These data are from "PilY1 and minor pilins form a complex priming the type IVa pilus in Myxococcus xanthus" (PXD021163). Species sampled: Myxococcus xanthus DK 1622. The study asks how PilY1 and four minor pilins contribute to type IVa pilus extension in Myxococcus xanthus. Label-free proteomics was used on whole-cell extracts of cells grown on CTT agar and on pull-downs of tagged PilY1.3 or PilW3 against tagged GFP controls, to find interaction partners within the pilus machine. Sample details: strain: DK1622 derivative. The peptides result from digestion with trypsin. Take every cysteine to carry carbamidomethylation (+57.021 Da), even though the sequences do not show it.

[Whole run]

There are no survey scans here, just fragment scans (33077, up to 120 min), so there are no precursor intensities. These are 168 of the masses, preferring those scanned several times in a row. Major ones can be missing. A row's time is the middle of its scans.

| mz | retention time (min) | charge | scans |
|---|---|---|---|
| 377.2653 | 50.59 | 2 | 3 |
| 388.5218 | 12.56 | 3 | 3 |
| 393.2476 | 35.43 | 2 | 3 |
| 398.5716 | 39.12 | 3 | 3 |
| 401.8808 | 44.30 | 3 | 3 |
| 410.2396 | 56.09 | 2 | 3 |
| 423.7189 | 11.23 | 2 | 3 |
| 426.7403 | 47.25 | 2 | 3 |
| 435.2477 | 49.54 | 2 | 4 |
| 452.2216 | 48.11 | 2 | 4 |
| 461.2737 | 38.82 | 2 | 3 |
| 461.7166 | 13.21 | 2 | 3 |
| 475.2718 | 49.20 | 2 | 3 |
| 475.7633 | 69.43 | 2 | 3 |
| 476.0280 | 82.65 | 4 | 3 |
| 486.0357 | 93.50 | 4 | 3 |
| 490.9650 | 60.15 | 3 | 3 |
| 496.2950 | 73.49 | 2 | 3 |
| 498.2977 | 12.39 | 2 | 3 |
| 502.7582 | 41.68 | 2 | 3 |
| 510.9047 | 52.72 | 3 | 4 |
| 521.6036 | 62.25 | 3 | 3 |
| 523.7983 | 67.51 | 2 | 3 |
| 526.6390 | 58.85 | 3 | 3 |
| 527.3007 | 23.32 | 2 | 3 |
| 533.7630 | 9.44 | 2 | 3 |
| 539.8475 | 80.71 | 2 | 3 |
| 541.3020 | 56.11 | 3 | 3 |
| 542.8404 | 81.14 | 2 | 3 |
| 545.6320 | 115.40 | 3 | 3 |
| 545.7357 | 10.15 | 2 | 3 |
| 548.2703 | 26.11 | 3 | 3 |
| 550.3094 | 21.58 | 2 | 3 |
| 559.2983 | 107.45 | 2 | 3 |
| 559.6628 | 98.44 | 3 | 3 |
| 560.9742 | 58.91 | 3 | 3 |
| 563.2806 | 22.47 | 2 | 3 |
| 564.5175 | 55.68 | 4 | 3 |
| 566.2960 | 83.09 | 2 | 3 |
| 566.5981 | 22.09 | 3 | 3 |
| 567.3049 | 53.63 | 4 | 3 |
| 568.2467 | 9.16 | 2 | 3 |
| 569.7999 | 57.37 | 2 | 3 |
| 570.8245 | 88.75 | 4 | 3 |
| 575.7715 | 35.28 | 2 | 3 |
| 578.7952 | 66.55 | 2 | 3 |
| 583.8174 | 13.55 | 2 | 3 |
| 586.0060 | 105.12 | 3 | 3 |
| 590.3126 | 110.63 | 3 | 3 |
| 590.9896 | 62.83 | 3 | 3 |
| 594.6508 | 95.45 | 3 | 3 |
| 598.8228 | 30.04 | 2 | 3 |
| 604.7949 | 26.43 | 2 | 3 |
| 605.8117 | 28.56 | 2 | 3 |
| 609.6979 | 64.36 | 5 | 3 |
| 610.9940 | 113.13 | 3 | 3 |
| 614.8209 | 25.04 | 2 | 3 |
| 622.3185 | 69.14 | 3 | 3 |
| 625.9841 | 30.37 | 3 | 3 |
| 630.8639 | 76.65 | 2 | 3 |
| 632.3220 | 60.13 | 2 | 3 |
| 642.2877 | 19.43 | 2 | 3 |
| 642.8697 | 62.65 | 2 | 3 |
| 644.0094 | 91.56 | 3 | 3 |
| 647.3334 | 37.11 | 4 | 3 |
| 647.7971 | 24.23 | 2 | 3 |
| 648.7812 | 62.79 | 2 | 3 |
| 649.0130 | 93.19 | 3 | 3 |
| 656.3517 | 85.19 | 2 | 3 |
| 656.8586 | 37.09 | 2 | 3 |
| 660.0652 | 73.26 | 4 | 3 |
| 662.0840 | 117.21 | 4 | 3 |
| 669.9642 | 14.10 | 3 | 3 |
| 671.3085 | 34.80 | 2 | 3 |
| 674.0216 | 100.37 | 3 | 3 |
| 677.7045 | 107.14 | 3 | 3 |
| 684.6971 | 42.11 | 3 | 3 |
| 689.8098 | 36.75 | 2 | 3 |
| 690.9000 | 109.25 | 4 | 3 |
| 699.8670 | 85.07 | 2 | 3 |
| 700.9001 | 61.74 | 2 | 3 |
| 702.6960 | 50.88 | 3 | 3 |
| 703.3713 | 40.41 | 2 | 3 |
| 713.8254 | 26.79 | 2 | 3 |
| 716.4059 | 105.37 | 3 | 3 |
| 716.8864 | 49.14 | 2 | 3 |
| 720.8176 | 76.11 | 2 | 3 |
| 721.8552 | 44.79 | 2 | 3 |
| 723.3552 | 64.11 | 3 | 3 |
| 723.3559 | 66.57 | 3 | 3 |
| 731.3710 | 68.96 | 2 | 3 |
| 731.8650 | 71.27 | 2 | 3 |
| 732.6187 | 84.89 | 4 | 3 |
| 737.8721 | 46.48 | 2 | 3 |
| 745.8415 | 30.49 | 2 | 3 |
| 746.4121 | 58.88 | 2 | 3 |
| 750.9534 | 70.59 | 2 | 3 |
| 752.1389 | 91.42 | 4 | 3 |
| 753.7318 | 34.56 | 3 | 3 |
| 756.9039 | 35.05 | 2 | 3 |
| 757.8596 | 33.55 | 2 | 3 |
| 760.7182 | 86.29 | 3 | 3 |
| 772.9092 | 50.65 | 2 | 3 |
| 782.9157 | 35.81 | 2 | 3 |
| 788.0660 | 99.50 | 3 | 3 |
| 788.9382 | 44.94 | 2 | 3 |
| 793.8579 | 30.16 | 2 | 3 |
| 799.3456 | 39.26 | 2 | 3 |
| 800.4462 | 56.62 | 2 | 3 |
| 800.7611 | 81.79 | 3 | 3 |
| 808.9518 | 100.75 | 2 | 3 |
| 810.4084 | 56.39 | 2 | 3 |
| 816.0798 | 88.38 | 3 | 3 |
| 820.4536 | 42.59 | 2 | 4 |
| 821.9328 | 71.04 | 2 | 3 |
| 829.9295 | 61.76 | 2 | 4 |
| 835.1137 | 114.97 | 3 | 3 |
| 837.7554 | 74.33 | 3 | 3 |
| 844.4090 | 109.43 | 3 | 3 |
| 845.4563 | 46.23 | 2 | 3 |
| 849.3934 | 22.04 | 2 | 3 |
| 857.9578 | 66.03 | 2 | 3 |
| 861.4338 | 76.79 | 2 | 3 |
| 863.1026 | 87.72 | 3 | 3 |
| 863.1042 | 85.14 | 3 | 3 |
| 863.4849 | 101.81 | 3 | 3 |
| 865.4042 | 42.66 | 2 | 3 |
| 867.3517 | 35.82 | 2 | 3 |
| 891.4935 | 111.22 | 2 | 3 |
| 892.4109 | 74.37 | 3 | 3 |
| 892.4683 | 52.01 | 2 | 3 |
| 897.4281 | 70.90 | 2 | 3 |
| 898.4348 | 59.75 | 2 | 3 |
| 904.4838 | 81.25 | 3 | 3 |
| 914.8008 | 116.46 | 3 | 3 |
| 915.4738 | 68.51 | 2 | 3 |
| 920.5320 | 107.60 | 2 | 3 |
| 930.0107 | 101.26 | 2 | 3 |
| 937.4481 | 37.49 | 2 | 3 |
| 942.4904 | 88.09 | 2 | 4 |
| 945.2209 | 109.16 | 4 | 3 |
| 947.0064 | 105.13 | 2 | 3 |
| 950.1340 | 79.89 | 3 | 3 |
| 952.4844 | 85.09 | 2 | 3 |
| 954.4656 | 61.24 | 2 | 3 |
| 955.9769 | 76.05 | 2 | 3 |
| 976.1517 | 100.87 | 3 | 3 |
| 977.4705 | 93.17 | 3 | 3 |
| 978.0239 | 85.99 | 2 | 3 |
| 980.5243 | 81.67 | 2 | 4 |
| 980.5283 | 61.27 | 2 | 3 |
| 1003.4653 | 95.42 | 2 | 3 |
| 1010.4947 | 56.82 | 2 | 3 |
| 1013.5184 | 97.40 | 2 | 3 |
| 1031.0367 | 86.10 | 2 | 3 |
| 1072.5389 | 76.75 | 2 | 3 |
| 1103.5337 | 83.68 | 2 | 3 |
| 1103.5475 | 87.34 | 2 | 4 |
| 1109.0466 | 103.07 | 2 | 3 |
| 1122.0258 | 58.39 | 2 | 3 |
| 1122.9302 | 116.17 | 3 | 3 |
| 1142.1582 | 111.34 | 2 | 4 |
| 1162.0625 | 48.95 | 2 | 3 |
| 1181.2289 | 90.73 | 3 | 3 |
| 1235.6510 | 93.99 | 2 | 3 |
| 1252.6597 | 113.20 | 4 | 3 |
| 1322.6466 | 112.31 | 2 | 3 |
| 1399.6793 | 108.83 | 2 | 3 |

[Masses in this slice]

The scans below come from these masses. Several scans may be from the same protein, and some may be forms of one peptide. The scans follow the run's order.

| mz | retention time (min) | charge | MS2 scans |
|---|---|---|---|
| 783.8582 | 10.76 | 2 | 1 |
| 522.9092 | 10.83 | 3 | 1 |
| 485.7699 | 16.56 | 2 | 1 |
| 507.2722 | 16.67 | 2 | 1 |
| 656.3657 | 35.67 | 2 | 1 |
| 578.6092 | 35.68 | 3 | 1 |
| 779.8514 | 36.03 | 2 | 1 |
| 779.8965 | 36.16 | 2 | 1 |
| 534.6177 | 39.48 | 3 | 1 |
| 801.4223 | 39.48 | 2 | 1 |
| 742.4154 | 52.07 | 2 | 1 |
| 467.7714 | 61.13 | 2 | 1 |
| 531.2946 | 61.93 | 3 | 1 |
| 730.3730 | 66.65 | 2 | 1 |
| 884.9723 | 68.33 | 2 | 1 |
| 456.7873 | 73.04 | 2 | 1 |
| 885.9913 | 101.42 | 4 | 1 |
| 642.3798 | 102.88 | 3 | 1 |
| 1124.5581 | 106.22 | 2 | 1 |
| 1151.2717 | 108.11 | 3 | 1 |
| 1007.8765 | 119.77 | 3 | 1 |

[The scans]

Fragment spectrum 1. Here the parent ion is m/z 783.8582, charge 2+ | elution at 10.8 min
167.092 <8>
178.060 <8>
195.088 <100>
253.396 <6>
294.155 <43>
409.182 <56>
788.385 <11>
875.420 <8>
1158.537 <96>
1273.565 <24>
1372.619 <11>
Fragment ions:
ion	m/z
y7	788.385
y8 +S	875.420
y11 +PGE	1158.537
y12 +D	1273.565
y13 +V	1372.619
b2 +GH	195.088
b3 +V	294.155
b4 +D	409.182
a2	167.092
Hits:
1. GHVDPGESPEQTASR - 0.90
From: Hydrolase, NUDIX family (MXAN_4891, Q1D2S5)

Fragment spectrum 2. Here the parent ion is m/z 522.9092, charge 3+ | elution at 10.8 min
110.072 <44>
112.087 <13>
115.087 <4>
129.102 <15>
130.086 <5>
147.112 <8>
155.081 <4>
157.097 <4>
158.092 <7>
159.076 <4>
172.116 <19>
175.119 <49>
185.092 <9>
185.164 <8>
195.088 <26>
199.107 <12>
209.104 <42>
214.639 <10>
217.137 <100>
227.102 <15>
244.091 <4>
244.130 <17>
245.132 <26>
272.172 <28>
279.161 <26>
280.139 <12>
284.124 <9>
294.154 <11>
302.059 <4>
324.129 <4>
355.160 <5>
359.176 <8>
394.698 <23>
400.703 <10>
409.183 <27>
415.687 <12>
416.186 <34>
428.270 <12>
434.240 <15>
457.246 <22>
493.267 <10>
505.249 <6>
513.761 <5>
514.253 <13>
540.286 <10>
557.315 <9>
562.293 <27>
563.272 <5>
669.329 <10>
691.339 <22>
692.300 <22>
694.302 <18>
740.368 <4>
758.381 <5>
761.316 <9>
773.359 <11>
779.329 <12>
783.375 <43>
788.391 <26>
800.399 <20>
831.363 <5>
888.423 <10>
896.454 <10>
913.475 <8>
Same neutral mass as scan 1, at another charge and at about the same time. The peaks in common include scan 1's b2, b3, b4 and y7.
Fragment ions:
ion	m/z
y1 +R	175.119
y4 +TAS	434.240
y5 +Q	562.293
y6 +E	691.339
y7 +P	788.391
y7^2	394.698
b2 +GH	195.088
b3 +V	294.154
b4 +D	409.183
b7 +PGE	692.300
b8 +S	779.329
y1-NH3	158.092
b8-H2O	761.316
int(PGE)	284.124
int(PEQ)	355.160
immonium H	110.072
immonium R-NH3	112.087
Hits:
1. GHVDPGESPEQTASR - 0.99
From: Hydrolase, NUDIX family (MXAN_4891, Q1D2S5)

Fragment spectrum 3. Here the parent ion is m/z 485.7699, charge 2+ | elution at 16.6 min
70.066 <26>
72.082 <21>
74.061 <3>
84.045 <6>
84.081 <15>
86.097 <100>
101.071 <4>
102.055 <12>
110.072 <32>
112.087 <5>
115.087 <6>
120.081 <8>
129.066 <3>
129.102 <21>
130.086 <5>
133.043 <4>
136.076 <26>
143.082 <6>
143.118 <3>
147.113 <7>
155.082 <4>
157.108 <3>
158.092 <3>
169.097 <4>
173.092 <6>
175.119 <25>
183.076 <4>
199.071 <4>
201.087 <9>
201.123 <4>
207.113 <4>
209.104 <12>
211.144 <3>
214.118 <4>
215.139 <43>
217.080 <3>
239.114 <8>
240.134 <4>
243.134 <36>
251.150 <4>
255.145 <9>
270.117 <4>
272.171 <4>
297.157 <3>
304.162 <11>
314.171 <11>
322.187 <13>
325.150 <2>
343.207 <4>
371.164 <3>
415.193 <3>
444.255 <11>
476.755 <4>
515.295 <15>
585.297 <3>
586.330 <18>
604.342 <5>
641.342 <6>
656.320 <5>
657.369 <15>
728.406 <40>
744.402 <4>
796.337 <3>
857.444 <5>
Fragment ions:
ion	m/z
y1 +R	175.119
y2 +P	272.171
y3 +A	343.207
y4 +T	444.255
y5 +A	515.295
y6 +A	586.330
y7 +A	657.369
y8 +A	728.406
y9 +E	857.444
b2 +LE	243.134
b3 +A	314.171
y1-H2O	157.108
y1-NH3	158.092
y2-NH3	255.145
a2	215.139
p-H2O^2	476.755
int(AA-CO)	115.087
int(AA)	143.082
int(AT-H2O)	155.082
int(AP)	169.097
int(AT)	173.092
int(EA-H2O)	183.076
int(EA)	201.087
int(AAA)	214.118
immonium P	70.066
immonium T	74.061
immonium E-H2O	84.045
immonium L/I	86.097
immonium E	102.055
immonium R-NH3	112.087
Hits:
1. LEAAAATAPR - 0.99
From: Lipoprotein (MXAN_3579, Q1D6F4)

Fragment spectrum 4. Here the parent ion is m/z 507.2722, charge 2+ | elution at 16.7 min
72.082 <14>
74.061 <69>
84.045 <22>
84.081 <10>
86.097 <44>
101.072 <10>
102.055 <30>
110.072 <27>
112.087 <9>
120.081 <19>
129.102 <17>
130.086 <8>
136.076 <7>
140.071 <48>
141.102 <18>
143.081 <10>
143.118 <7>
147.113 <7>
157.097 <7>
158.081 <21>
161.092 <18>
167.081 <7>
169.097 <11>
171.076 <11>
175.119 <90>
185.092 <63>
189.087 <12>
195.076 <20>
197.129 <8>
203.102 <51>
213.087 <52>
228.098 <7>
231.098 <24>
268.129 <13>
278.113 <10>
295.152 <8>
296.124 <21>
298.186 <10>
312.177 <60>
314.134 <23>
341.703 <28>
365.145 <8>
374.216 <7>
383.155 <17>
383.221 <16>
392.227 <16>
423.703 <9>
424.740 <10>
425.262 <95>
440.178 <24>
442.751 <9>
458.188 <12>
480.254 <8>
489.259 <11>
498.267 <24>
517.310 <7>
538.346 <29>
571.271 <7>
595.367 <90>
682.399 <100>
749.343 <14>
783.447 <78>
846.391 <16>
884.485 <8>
Fragment ions:
ion	m/z
y1 +R	175.119
y2 +H	312.177
y3 +L	425.262
y4 +I	538.346
y5 +G	595.367
y5^2	298.186
y6 +S	682.399
y6^2	341.703
y7 +T	783.447
y7^2	392.227
y8^2 +T	442.751
b2 +ET	231.098
y2-NH3	295.152
y7-H2O^2	383.221
b2-H2O	213.087
b3-H2O	314.134
b5-H2O	458.188
b6-H2O	571.271
a1	102.055
a2	203.102
p-H2O^2	498.267
int(TS-CO)	161.092
int(TS-H2O)	171.076
int(TS)	189.087
immonium T	74.061
immonium E-H2O	84.045
immonium L/I	86.097
immonium H	110.072
immonium R-NH3	112.087
Hits:
1. ETTSGILHR - 0.99
From: ATP-dependent 6-phosphofructokinase (pfkA, Q1CYM6)

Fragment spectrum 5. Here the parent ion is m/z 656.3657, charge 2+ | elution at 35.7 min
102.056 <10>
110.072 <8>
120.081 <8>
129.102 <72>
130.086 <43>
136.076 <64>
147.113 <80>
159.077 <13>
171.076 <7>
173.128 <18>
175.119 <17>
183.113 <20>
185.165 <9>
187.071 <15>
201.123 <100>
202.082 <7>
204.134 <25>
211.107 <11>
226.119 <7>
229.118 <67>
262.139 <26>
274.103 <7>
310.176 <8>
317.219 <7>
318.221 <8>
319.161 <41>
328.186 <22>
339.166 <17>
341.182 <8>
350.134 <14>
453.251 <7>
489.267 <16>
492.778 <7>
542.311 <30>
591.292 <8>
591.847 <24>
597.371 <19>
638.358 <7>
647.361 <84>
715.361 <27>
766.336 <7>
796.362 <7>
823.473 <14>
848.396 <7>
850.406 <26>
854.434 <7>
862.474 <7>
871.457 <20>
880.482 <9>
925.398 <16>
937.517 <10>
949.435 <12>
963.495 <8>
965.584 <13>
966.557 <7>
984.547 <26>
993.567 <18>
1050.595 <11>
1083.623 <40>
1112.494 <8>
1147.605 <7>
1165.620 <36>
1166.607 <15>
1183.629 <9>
Fragment ions:
ion	m/z
y1 +K	147.113
y2 +D	262.139
y3 +G	319.161
y5 +GL	489.267
y7 +PE	715.361
y8 +R	871.457
y9 +I	984.547
y9^2	492.778
y10 +V	1083.623
y10^2	542.311
y11^2 +V	591.847
b2 +EV	229.118
b3 +V	328.186
b5 +IR	597.371
b7 +PE	823.473
b8 +G	880.482
b9 +L	993.567
b10 +G	1050.595
b11 +D	1165.620
y1-H2O	129.102
y1-NH3	130.086
y8-NH3	854.434
b2-H2O	211.107
b3-H2O	310.176
b8-H2O	862.474
b11-H2O	1147.605
a1	102.056
a2	201.123
p-H2O^2	647.361
int(EG-CO)	159.077
int(EG)	187.071
Hits:
1. EVVIRPEGLGDK - 0.99
From: DUF3137 domain-containing protein (MXAN_0957, Q1DDQ5)

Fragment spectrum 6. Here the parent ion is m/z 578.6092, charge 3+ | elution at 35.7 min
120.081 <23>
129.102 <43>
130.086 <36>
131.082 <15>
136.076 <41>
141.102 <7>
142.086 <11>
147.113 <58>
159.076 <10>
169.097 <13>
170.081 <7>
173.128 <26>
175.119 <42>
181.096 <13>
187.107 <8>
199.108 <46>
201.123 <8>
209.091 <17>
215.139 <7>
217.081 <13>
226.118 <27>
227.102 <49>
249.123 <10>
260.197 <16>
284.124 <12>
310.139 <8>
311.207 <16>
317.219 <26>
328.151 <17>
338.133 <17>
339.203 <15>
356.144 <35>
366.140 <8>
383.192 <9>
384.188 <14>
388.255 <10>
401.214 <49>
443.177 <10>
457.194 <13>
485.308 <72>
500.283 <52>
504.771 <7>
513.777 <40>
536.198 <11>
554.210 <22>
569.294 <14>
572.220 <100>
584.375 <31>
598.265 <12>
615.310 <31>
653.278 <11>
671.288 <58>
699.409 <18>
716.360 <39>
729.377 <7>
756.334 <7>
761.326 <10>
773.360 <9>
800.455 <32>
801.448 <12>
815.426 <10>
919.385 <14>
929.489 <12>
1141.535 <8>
Fragment ions:
ion	m/z
y1 +R	175.119
y3 +PE	401.214
y4 +V	500.283
y5 +D	615.310
y6 +T	716.360
y7 +V	815.426
b2 +GT	159.076
b7	756.334
y3-NH3	384.188
a2	131.082
int(TPE-H2O)	310.139
int(TPE)	328.151
int(PEHAY)	598.265
int(PEHAYY)	761.326
immonium Y	136.076
Hits:
1. GTPEHAYYVTDVPER - 0.99
From: Glutamate racemase (murI, Q1D0D5)

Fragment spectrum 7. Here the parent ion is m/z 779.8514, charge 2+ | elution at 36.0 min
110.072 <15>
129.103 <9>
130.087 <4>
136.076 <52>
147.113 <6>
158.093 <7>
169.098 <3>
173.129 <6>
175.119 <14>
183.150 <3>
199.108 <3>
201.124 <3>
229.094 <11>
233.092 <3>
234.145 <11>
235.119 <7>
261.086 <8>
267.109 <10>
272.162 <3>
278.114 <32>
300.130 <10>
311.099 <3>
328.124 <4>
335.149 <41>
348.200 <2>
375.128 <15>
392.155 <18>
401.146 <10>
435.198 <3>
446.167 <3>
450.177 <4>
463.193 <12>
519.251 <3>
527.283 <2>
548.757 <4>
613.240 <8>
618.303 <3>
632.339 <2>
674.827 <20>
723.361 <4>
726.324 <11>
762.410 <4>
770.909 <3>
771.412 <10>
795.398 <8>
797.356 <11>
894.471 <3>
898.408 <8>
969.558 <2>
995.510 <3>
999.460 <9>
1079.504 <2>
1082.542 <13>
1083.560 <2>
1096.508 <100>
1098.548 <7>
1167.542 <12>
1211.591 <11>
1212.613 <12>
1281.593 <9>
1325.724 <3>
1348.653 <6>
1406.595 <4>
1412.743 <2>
Fragment ions:
ion	m/z
y1 +R	175.119
y2 +C	335.149
y3 +D	450.177
y4 +Y	613.240
y5 +L	726.324
y6 +A	797.356
y7 +T	898.408
y8 +T	999.460
y9 +P	1096.508
y9^2	548.757
y10 +A	1167.542
y11 +N	1281.593
b2 +YN	278.114
b3 +N	392.155
b4 +A	463.193
y1-NH3	158.093
b2-NH3	261.086
b3-NH3	375.128
b4-NH3	446.167
a4	435.198
int(AP)	169.098
int(PT)	199.108
int(NN)	229.094
int(NNA)	300.130
immonium Y	136.076
Hits:
1. YNNAPTTALYDCR - 0.90
From: Matrix-associated zinc metalloprotease FibA (fibA, Q1CZD2)
Probable second peptide in the scan: LPHESTVYLGDTAR [z=2] - b3 348.200, y5 519.251, y6 632.339, y7 795.398, y8 894.471, y9 995.510, y10 1082.542, y11 1211.591, y12 1348.653

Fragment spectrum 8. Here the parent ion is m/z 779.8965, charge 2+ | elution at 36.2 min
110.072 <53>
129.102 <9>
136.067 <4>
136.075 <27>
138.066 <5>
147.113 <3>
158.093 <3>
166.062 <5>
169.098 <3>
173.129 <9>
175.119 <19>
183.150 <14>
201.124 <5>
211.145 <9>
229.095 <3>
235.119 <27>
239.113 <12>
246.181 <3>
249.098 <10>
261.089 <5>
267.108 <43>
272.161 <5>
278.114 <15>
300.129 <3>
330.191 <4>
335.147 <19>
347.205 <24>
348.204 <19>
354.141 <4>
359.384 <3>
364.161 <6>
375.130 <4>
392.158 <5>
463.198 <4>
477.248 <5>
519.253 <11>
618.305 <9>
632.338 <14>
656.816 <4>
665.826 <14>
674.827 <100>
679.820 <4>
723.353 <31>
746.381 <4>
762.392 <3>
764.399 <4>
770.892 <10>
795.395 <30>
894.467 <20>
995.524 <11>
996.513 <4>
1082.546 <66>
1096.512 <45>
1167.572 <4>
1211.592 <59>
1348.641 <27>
Fragment ions:
ion	m/z
y1 +R	175.119
y3 +TA	347.205
y5 +GD	519.253
y6 +L	632.338
y7 +Y	795.395
y8 +V	894.467
y9 +T	995.524
y10 +S	1082.546
y11 +E	1211.592
y12 +H	1348.641
y12^2	674.827
y13^2 +P	723.353
b2 +LP	211.145
b3 +H	348.204
b4 +E	477.248
b7 +STV	764.399
y1-NH3	158.093
y12-H2O^2	665.826
b3-H2O	330.191
b7-H2O	746.381
a2	183.150
p-H2O^2	770.892
int(TV-CO)	173.129
int(TV)	201.124
int(PH)	235.119
int(HE-CO)	239.113
int(HE-H2O)	249.098
int(HE)	267.108
int(HES)	354.141
int(PHE)	364.161
immonium H	110.072
immonium Y	136.075
Hits:
1. LPHESTVYLGDTAR - 0.99
From: Glutamate racemase (murI, Q1D0D5)

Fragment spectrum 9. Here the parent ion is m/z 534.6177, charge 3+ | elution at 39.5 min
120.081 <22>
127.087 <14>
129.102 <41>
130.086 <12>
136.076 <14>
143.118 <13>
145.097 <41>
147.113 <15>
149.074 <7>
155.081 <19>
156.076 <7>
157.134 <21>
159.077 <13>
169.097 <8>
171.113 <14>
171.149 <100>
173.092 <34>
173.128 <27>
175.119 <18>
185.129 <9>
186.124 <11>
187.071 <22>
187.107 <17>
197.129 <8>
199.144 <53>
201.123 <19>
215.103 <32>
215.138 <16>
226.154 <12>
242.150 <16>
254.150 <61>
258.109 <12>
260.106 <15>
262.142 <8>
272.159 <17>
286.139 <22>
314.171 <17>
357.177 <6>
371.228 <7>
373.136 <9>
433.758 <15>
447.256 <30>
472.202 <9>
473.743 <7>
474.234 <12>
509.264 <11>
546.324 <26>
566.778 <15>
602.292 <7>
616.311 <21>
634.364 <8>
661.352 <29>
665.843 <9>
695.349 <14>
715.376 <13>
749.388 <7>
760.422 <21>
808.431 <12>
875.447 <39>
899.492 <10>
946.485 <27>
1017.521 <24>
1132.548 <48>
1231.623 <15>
Fragment ions:
ion	m/z
y1 +K	147.113
y2 +D	262.142
y4 +GK	447.256
y5 +V	546.324
y6 +D	661.352
y7 +V	760.422
y8 +D	875.447
y9 +A	946.485
y9^2	473.743
y10 +A	1017.521
y10^2	509.264
y11 +D	1132.548
y11^2	566.778
y12 +V	1231.623
y12^2	616.311
y13^2 +V	665.843
y14^2 +V	715.376
b2 +AT	173.092
b3 +V	272.159
b4 +V	371.228
y1-H2O	129.102
y1-NH3	130.086
y3-NH3^2	187.107
b2-H2O	155.081
b3-H2O	254.150
a2	145.097
int(DA-CO)	159.077
int(VV-CO)	171.149
int(TV-CO)	173.128
int(GK)	186.124
int(DA)	187.071
int(VV)	199.144
int(TV)	201.123
int(VD)	215.103
int(DAA)	258.109
int(VDA)	286.139
int(VVD)	314.171
int(VDAA)	357.177
int(DAAD)	373.136
Hits:
1. ATVVVDAADVDVGKDK - 0.99
From: Iron-binding protein (MXAN_6576, Q1CY25)

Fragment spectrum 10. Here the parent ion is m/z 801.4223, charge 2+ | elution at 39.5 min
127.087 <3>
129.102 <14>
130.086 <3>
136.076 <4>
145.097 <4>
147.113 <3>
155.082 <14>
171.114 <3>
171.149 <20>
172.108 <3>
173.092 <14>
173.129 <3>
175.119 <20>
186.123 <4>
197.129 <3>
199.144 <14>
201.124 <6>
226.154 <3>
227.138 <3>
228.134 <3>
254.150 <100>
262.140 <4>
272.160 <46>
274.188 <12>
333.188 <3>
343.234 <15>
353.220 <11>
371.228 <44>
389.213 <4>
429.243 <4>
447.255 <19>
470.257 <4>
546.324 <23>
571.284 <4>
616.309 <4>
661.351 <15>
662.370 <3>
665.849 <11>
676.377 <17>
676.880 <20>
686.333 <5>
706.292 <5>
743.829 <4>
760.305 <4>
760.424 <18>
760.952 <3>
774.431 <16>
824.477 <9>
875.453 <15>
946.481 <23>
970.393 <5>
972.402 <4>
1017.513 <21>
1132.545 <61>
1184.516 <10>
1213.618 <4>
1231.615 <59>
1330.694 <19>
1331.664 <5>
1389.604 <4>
The same neutral mass as scan 9, at another charge and at about the same time. Recurring here: that scan's y7, y8, y9, y10, y11, y12, y12^2 and y13^2.
Fragment ions:
ion	m/z
y1 +K	147.113
y2 +D	262.140
y4 +GK	447.255
y5 +V	546.324
y6 +D	661.351
y7 +V	760.424
y8 +D	875.453
y9 +A	946.481
y10 +A	1017.513
y11 +D	1132.545
y12 +V	1231.615
y12^2	616.309
y13 +V	1330.694
y13^2	665.849
b2 +AT	173.092
b3 +V	272.160
b4 +V	371.228
y1-H2O	129.102
y1-NH3	130.086
y4-H2O	429.243
y12-H2O	1213.618
b2-H2O	155.082
b3-H2O	254.150
b4-H2O	353.220
a2	145.097
a4	343.234
int(VV-CO)	171.149
int(TV-CO)	173.129
int(GK)	186.123
int(VV)	199.144
int(TV)	201.124
Hits:
1. ATVVVDAADVDVGKDK - 0.99
From: Iron-binding protein (MXAN_6576, Q1CY25)

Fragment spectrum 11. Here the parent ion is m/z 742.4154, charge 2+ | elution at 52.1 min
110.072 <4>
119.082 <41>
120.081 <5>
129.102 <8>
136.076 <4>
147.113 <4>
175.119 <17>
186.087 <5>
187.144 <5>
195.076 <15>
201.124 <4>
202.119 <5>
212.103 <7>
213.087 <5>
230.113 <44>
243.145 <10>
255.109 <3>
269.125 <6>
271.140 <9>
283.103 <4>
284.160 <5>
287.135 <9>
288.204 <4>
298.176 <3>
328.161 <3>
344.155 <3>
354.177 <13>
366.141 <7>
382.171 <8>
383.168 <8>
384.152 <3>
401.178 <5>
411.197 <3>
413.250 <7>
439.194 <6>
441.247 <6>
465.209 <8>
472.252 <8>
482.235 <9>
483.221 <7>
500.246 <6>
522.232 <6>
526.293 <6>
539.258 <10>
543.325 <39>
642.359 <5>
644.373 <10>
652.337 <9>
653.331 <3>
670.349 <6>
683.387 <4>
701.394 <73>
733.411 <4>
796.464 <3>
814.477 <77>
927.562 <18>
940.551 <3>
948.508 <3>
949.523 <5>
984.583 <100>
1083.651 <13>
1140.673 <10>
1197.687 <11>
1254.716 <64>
Fragment ions:
ion	m/z
y1 +R	175.119
y2 +I	288.204
y5 +PGT	543.325
y6 +T	644.373
y7 +G	701.394
y8 +I	814.477
y9 +I	927.562
y10 +G	984.583
y11 +V	1083.651
y12 +G	1140.673
y13 +G	1197.687
y14 +G	1254.716
b2 +TQ	230.113
b3 +G	287.135
b4 +G	344.155
b5 +G	401.178
b6 +V	500.246
b8 +GI	670.349
y5-NH3	526.293
y7-H2O	683.387
y8-H2O	796.464
b2-H2O	212.103
b2-NH3	213.087
b3-H2O	269.125
b5-H2O	383.168
b5-NH3	384.152
b6-H2O	482.235
b6-NH3	483.221
b7-H2O	539.258
b8-H2O	652.337
b8-NH3	653.331
a2	202.119
a6	472.252
a8	642.359
p-H2O^2	733.411
int(QG)	186.087
int(GGGV)	271.140
Hits:
1. TQGGGVGIIGTPGTIR - 0.99
From: Glutamate racemase (murI, Q1D0D5)

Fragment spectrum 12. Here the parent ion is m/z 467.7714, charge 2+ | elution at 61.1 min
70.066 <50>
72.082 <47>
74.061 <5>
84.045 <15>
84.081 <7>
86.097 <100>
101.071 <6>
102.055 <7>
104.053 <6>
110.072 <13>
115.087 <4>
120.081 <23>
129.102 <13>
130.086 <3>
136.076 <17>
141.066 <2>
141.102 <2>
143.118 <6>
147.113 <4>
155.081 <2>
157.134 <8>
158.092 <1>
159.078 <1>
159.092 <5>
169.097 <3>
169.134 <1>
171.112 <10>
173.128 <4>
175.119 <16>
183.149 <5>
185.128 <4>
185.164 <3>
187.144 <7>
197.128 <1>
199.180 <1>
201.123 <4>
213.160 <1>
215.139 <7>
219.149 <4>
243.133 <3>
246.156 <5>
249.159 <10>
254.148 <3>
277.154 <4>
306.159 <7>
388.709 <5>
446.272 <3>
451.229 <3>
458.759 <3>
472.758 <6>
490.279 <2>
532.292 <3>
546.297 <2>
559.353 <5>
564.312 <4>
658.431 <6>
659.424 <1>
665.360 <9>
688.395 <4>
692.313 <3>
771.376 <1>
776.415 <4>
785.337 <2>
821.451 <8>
Fragment ions:
ion	m/z
y1 +R	175.119
y3 +FE	451.229
y4 +L	564.312
y5 +T	665.360
y7 +GV	821.451
b2 +LG	171.112
y1-NH3	158.092
y4-H2O	546.297
a2	143.118
int(VT-CO)	173.128
int(TL-CO)	187.144
int(TL-H2O)	197.128
int(VT)	201.123
int(TL)	215.139
immonium V	72.082
immonium T	74.061
immonium E-H2O	84.045
immonium L/I	86.097
immonium E	102.055
immonium F	120.081
Hits:
1. LGVTLFER - 0.99
From: Transcriptional activator, LysR family (MXAN_2128, Q1DAH1)

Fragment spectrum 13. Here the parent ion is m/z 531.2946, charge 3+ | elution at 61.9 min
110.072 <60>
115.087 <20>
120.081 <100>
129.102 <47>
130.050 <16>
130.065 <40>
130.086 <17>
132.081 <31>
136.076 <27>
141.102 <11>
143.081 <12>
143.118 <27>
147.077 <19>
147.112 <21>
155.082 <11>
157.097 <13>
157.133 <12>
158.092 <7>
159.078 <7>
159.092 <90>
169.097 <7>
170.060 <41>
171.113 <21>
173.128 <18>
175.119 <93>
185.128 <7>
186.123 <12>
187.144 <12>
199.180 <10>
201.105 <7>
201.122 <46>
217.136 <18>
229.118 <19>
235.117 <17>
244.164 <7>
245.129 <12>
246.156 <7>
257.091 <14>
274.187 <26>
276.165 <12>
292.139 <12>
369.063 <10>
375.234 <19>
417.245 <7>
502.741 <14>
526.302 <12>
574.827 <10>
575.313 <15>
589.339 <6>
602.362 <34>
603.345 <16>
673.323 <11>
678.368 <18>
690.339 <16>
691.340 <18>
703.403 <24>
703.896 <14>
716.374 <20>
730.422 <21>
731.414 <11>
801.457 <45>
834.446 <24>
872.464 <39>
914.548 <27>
Fragment ions:
ion	m/z
y1 +R	175.119
y2 +T	276.165
y3 +V	375.234
y6 +GGL	602.362
y7 +Q	730.422
y8 +A	801.457
y9 +L	914.548
y10^2 +H	526.302
y11^2 +P	574.827
y12^2 +G	603.345
y14^2 +SL	703.403
y1-NH3	158.092
int(GPH)	292.139
immonium H	110.072
immonium W	159.092
Hits:
1. WSLGPHLAQGGLVTR - 0.99
From: Transcriptional activator, LysR family (MXAN_2128, Q1DAH1)

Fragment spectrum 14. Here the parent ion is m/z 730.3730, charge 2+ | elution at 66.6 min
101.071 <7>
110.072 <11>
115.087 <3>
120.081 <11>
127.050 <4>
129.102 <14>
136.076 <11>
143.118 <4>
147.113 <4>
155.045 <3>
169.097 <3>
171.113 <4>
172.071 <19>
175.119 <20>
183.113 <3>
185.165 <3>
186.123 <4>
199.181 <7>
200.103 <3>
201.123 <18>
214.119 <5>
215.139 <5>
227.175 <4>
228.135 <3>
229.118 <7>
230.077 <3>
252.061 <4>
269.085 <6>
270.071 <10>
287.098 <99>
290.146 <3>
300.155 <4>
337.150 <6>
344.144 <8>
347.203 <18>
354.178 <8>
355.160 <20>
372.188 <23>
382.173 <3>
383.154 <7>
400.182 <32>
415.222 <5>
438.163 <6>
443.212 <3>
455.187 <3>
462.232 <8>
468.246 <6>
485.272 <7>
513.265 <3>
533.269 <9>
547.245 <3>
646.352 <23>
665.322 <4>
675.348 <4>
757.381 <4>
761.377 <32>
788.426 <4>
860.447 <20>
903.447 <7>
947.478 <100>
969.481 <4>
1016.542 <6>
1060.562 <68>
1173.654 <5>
Fragment ions:
ion	m/z
y1 +R	175.119
y3 +AT	347.203
y4 +D	462.232
y5 +A	533.269
y6 +L	646.352
y7 +D	761.377
y8 +V	860.447
y9 +S	947.478
y10 +I	1060.562
y11 +I	1173.654
b2 +GN	172.071
b3 +D	287.098
b4 +I	400.182
b5 +I	513.265
y7-H2O^2	372.188
b2-NH3	155.045
b3-H2O	269.085
b3-NH3	270.071
b4-H2O	382.173
b4-NH3	383.154
a5	485.272
int(IS-H2O)	183.113
int(II-CO)	199.181
int(IS)	201.123
int(II)	227.175
int(DI)	229.118
int(ND)	230.077
int(DLA)	300.155
int(ISVD)	415.222
Hits:
1. GNDIISVDLADATR - 0.99
From: ATP-dependent 6-phosphofructokinase (pfkA, Q1CYM6)

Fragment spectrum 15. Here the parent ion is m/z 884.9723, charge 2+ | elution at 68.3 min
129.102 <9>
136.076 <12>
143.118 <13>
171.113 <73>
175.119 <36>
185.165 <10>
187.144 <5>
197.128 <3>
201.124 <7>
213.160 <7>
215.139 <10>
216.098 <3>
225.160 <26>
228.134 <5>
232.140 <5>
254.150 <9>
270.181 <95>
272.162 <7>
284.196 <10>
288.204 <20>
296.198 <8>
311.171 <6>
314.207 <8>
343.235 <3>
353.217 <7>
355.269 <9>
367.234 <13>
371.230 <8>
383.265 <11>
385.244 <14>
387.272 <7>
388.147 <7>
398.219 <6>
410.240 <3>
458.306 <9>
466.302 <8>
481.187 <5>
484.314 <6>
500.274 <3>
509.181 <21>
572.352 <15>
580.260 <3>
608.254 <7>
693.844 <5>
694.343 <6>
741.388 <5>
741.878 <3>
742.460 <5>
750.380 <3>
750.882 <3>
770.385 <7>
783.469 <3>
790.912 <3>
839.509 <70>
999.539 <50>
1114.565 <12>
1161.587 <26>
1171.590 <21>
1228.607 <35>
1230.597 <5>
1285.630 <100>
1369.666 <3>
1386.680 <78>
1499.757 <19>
Fragment ions:
ion	m/z
y1 +R	175.119
y2 +I	288.204
y3 +V	387.272
y4 +A	458.306
y5 +N	572.352
y7 +GL	742.460
y8 +P	839.509
y9 +C	999.539
y9^2	500.274
y10 +D	1114.565
y11 +G	1171.590
y12 +G	1228.607
y13 +G	1285.630
y14 +T	1386.680
y14^2	693.844
y15 +L	1499.757
y15^2	750.380
b2 +VA	171.113
b3 +V	270.181
b4 +L	383.265
b5 +T	484.314
y15-NH3^2	741.878
y16-H2O^2	790.912
b5-H2O	466.302
a2	143.118
a4	355.269
int(VL-CO)	185.165
int(LT-CO)	187.144
int(LT-H2O)	197.128
int(VL)	213.160
int(LT)	215.139
int(TGG)	216.098
int(LN)	228.134
int(LTG-H2O)	254.150
int(LTG)	272.162
int(AVL)	284.196
int(VLT-H2O)	296.198
int(VLT)	314.207
int(VLTG)	371.230
int(AVLT)	385.244
y14^2 13C	694.343
y15^2 13C	750.882
Hits:
1. VAVLTGGGDCPGLNAVIR - 0.99
From: ATP-dependent 6-phosphofructokinase (pfkA, Q1CYM6)

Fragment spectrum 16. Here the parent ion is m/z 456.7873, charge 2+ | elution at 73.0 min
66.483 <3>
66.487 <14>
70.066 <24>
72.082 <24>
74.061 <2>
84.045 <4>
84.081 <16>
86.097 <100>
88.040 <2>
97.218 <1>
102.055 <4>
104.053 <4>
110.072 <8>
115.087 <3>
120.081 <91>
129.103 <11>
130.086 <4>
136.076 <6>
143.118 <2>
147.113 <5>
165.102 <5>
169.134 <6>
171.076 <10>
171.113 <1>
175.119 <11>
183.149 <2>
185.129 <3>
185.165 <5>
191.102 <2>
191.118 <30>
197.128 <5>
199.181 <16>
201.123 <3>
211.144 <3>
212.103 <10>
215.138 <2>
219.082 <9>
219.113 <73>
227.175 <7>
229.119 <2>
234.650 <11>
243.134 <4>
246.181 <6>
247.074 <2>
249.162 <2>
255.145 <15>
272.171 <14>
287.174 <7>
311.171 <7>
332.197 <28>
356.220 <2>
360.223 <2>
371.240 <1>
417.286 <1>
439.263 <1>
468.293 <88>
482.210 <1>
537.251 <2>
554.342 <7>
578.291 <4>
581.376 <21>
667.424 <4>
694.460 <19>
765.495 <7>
Fragment ions:
ion	m/z
y1 +R	175.119
y2 +P	272.171
y3 +V	371.240
y4 +P	468.293
y4^2	234.650
y5 +L	581.376
y6 +L	694.460
y7 +A	765.495
b2 +FA	219.113
b3 +L	332.197
y2-NH3	255.145
a2	191.118
int(PV-CO)	169.134
int(LP-CO)	183.149
int(AL)	185.129
int(PV)	197.128
int(LL-CO)	199.181
int(LP)	211.144
int(LL)	227.175
immonium P	70.066
immonium V	72.082
immonium L/I	86.097
immonium F	120.081
Hits:
1. FALLPVPR - 0.99
From: histidine kinase (MXAN_1350, Q1DCL6)

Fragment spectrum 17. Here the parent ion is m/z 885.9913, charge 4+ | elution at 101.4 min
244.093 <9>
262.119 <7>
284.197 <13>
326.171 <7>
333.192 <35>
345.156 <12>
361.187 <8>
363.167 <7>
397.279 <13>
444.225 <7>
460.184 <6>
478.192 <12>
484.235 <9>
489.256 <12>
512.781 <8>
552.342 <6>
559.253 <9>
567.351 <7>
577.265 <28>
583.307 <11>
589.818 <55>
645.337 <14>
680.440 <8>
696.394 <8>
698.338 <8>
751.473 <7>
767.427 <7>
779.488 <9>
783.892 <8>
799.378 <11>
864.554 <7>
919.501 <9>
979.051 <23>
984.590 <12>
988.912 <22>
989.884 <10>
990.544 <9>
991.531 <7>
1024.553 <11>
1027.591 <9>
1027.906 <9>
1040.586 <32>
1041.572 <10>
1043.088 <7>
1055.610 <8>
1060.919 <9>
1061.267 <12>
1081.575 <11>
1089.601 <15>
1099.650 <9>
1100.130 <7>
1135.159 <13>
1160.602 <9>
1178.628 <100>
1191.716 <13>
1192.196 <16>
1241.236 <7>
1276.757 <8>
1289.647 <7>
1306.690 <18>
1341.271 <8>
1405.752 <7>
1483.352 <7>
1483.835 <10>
Fragment ions:
ion	m/z
y9	1024.553
y9^2	512.781
y10 +G	1081.575
y11 +P	1178.628
y11^2	589.818
y12 +Q	1306.690
y13 +V	1405.752
y18^2	979.051
y19^2 +K	1043.088
y20^2 +L	1099.650
y21^2 +A	1135.159
y22^2 +I	1191.716
y23^2 +V	1241.236
y24^2 +A	1276.757
y25^2 +E	1341.271
y28^3 +PSV	988.912
y30^3 +TD	1060.919
b4	361.187
b6 +TD	577.265
y11-H2O	1160.602
y12-NH3	1289.647
y12-NH3^2	645.337
b5-H2O	444.225
b6-H2O	559.253
a4	333.192
int(GGF)	262.119
int(AVI)	284.197
int(PDL)	326.171
int(GGFT)	363.167
int(VIAL)	397.279
int(PDLLL)	552.342
int(PSVEAV)	583.307
Hits:
1. VGGFTDPSVEAVIALKPDLLLVQPGPGNQRPVEK - 0.90
From: Iron-binding protein (MXAN_6576, Q1CY25)

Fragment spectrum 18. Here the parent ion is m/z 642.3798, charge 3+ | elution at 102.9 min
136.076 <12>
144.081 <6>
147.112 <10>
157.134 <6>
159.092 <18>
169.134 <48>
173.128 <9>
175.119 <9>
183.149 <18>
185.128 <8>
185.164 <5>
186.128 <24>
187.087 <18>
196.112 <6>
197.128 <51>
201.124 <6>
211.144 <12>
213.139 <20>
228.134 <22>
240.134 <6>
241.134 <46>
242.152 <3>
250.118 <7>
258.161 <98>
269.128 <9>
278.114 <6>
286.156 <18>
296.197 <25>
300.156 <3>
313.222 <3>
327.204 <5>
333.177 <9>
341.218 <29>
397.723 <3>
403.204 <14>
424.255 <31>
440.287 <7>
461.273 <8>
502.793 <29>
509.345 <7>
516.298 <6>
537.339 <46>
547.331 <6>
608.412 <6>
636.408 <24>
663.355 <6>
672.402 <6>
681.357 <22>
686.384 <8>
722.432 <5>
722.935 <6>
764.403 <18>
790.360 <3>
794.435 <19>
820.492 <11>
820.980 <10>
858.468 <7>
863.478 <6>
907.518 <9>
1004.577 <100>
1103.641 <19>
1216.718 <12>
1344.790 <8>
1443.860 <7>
Fragment ions:
ion	m/z
y1 +K	147.112
y3 +GE	333.177
y4 +K	461.273
y6 +GY	681.357
y7 +L	794.435
y7^2	397.723
y8 +L	907.518
y9 +P	1004.577
y9^2	502.793
y10 +V	1103.641
y11 +L	1216.718
y12 +Q	1344.790
y13 +V	1443.860
y13^2	722.432
y15^2 +PV	820.492
y15^3	547.331
b2 +WV	286.156
y6-H2O	663.355
a2	258.161
int(VP-CO)	169.134
int(PL-CO)	183.149
int(VP)	197.128
int(PL)	211.144
int(VQ)	228.134
int(QL)	242.152
int(VPV)	296.197
int(VVQ)	327.204
int(VQL)	341.218
int(PVVQ)	424.255
int(VVQL)	440.287
int(PVVQL)	537.339
int(PVVQLV)	636.408
immonium Y	136.076
immonium W	159.092
y13^2 13C	722.935
Hits:
1. WVPVVQLVPLLGYKGEK - 0.99
From: Hydrolase, NUDIX family (MXAN_4891, Q1D2S5)

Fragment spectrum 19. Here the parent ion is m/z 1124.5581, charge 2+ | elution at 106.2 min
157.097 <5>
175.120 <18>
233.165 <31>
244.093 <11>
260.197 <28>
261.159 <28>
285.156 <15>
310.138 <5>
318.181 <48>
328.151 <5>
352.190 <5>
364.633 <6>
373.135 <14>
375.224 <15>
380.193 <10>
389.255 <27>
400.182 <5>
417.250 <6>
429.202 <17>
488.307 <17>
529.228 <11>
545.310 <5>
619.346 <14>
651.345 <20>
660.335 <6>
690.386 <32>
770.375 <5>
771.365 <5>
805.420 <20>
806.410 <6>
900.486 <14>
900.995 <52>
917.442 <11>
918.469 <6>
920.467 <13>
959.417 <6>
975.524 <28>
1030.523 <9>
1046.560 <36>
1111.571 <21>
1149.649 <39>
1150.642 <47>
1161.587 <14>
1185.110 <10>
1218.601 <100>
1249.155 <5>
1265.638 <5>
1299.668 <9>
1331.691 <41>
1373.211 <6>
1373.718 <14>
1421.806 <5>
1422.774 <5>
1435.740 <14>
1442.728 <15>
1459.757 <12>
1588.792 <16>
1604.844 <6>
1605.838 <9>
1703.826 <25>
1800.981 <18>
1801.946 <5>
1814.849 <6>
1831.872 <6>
Fragment ions:
ion	m/z
y2 +LK	260.197
y3 +D	375.224
y4 +L	488.307
y5 +M	619.346
y6 +A	690.386
y7 +D	805.420
y9 +GL	975.524
y10 +A	1046.560
y11 +D	1161.587
y12 +G	1218.601
y13 +I	1331.691
y14 +Q	1459.757
y15 +E	1588.792
y16 +D	1703.826
y17 +Q	1831.872
b2 +LF	261.159
b3 +G	318.181
b4 +V	417.250
b5 +Q	545.310
b6 +D	660.335
b8 +EQ	917.442
b9 +I	1030.523
y8-H2O	900.486
y14-NH3	1442.728
y17-NH3	1814.849
b7-H2O	771.365
a2	233.165
a4	389.255
int(GV)	157.097
int(QD)	244.093
int(GVQ)	285.156
int(QDE)	373.135
int(GVQD)	400.182
Hits:
1. LFGVQDEQIGDAGLDAMLDLK - 0.99
From: DUF3137 domain-containing protein (MXAN_0957, Q1DDQ5)

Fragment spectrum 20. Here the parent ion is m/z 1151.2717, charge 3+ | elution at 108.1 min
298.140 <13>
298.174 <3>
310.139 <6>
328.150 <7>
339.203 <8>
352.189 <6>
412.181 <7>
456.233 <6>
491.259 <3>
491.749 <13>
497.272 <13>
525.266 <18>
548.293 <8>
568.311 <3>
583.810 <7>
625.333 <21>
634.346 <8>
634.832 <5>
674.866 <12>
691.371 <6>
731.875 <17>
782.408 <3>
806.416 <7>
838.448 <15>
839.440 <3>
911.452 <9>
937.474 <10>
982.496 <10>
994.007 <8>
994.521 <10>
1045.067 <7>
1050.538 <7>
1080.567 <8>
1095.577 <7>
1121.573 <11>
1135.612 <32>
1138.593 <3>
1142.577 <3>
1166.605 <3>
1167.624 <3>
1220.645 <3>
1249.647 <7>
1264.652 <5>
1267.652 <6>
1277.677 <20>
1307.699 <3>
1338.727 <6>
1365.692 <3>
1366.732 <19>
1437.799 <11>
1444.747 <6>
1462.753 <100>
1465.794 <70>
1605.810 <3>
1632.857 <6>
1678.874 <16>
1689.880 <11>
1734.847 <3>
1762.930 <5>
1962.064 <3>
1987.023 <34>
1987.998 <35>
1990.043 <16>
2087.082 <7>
Fragment ions:
ion	m/z
y5	491.259
y7 +SL	691.371
y8 +F	838.448
y11 +PTV	1135.612
y11^2	568.311
y12 +E	1264.652
y13 +T	1365.692
y14 +P	1462.753
y14^2	731.875
y16 +GL	1632.857
y17 +G	1689.880
y20 +PEA	1987.023
y20^2	994.007
b7	782.408
b8 +E	911.452
b8^2	456.233
b9 +A	982.496
b9^2	491.749
b10 +L	1095.577
b10^2	548.293
b11 +A	1166.605
b11^2	583.810
b12 +T	1267.652
b12^2	634.346
b13 +V	1366.732
b14 +V	1465.794
b17 +PEA	1762.930
b20 +GGL	1990.043
b21 +P	2087.082
b26^2	1307.699
y14-H2O	1444.747
b12-H2O	1249.647
b12-H2O^2	625.333
b13-H2O^2	674.866
a13	1338.727
a14	1437.799
a20	1962.064
int(PEA)	298.140
int(PTV)	298.174
int(PTE-H2O)	310.139
int(PTE)	328.150
int(PQL)	339.203
int(PEAGG)	412.181
int(PEAGGL)	525.266
Hits:
1. TRDPQLAEALATVVPEAGGLPTEPTVFSLTTGGR - 0.99
From: histidine kinase (MXAN_1350, Q1DCL6)

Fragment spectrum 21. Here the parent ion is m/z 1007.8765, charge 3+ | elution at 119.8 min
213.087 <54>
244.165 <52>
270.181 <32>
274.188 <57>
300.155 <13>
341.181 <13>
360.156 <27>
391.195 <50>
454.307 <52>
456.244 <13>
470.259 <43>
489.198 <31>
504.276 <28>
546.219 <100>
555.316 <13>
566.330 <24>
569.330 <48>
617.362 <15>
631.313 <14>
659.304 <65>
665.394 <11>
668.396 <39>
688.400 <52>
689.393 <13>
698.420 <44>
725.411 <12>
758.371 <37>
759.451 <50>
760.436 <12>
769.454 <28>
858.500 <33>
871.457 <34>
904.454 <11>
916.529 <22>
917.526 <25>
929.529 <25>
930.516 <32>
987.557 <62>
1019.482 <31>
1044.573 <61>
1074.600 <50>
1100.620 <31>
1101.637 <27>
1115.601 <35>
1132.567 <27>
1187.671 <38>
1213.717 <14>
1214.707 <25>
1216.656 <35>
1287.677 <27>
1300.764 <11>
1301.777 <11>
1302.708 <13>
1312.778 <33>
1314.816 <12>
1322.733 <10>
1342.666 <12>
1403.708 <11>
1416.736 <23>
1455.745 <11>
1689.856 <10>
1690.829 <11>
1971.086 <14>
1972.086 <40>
Fragment ions:
ion	m/z
y3 +SER	391.195
y4 +L	504.276
y5 +L	617.362
y6 +A	688.400
y7 +A	759.451
y8 +V	858.500
y9 +A	929.529
y10 +D	1044.573
y11 +A	1115.601
y12 +T	1216.656
y13 +A	1287.677
y14 +E	1416.736
y17 +DSA	1689.856
b3 +GVI	270.181
b5 +AE	470.259
b6 +V	569.330
b7 +V	668.396
b8 +G	725.411
int(AEV)	300.155
Hits:
1. GVIAEVVGPQVALVDSAEATADAVAALLSER - 0.99
From: Glutamate racemase (murI, Q1D0D5)

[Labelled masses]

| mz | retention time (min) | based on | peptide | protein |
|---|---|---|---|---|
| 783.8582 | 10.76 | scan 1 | GHVDPGESPEQTASR | Hydrolase, NUDIX family (Q1D2S5) |
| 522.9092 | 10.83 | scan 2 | GHVDPGESPEQTASR | Hydrolase, NUDIX family (Q1D2S5) |
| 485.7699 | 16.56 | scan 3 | LEAAAATAPR | Lipoprotein (Q1D6F4) |
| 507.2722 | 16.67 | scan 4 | ETTSGILHR | pfkA |
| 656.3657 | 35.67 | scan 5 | EVVIRPEGLGDK | DUF3137 domain-containing protein (Q1DDQ5) |
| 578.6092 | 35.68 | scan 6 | GTPEHAYYVTDVPER | murI |
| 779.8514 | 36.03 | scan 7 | YNNAPTTALYDCR | fibA |
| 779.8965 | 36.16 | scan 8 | LPHESTVYLGDTAR | murI |
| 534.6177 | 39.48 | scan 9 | ATVVVDAADVDVGKDK | Iron-binding protein (Q1CY25) |
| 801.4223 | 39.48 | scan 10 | ATVVVDAADVDVGKDK | Iron-binding protein (Q1CY25) |
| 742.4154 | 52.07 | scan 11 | TQGGGVGIIGTPGTIR | murI |
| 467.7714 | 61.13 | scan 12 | LGVTLFER | Transcriptional activator, LysR family (Q1DAH1) |
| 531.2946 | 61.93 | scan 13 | WSLGPHLAQGGLVTR | Transcriptional activator, LysR family (Q1DAH1) |
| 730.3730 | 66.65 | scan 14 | GNDIISVDLADATR | pfkA |
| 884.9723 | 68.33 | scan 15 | VAVLTGGGDCPGLNAVIR | pfkA |
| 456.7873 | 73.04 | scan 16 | FALLPVPR | histidine kinase (Q1DCL6) |
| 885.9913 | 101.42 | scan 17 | VGGFTDPSVEAVIALKPDLLLVQPGPGNQRPVEK | Iron-binding protein (Q1CY25) |
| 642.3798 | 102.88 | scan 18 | WVPVVQLVPLLGYKGEK | Hydrolase, NUDIX family (Q1D2S5) |
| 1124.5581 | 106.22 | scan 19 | LFGVQDEQIGDAGLDAMLDLK | DUF3137 domain-containing protein (Q1DDQ5) |
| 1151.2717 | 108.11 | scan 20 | TRDPQLAEALATVVPEAGGLPTEPTVFSLTTGGR | histidine kinase (Q1DCL6) |
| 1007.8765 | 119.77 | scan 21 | GVIAEVVGPQVALVDSAEATADAVAALLSER | murI |

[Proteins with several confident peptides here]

- Scans 1, 2 and 18: 2 peptides of Hydrolase, NUDIX family (MXAN_4891, Q1D2S5). These scans cover residues 37-51 and 112-128 of its 159 residues.
- Scans 4, 14 and 15: 3 peptides of ATP-dependent 6-phosphofructokinase (pfkA, Q1CYM6). These scans cover residues 3-20, 54-62 and 314-327 of its 345 residues.
- Scans 5 and 19: 2 peptides of DUF3137 domain-containing protein (MXAN_0957, Q1DDQ5). These scans cover residues 116-127 and 131-151 of its 237 residues.
- Scans 6, 8, 11 and 21: 4 peptides of Glutamate racemase (murI, Q1D0D5). These scans cover residues 29-42, 110-125, 195-225 and 234-248 of its 271 residues.
- Scans 9, 10 and 17: 2 peptides of Iron-binding protein (MXAN_6576, Q1CY25). These scans cover residues 90-123 and 236-251 of its 299 residues.
- Scans 12 and 13: 2 peptides of Transcriptional activator, LysR family (MXAN_2128, Q1DAH1). These scans cover residues 49-56 and 250-264 of its 303 residues.
- Scans 16 and 20: 2 peptides of histidine kinase (MXAN_1350, Q1DCL6). These scans cover residues 105-138 and 181-188 of its 509 residues.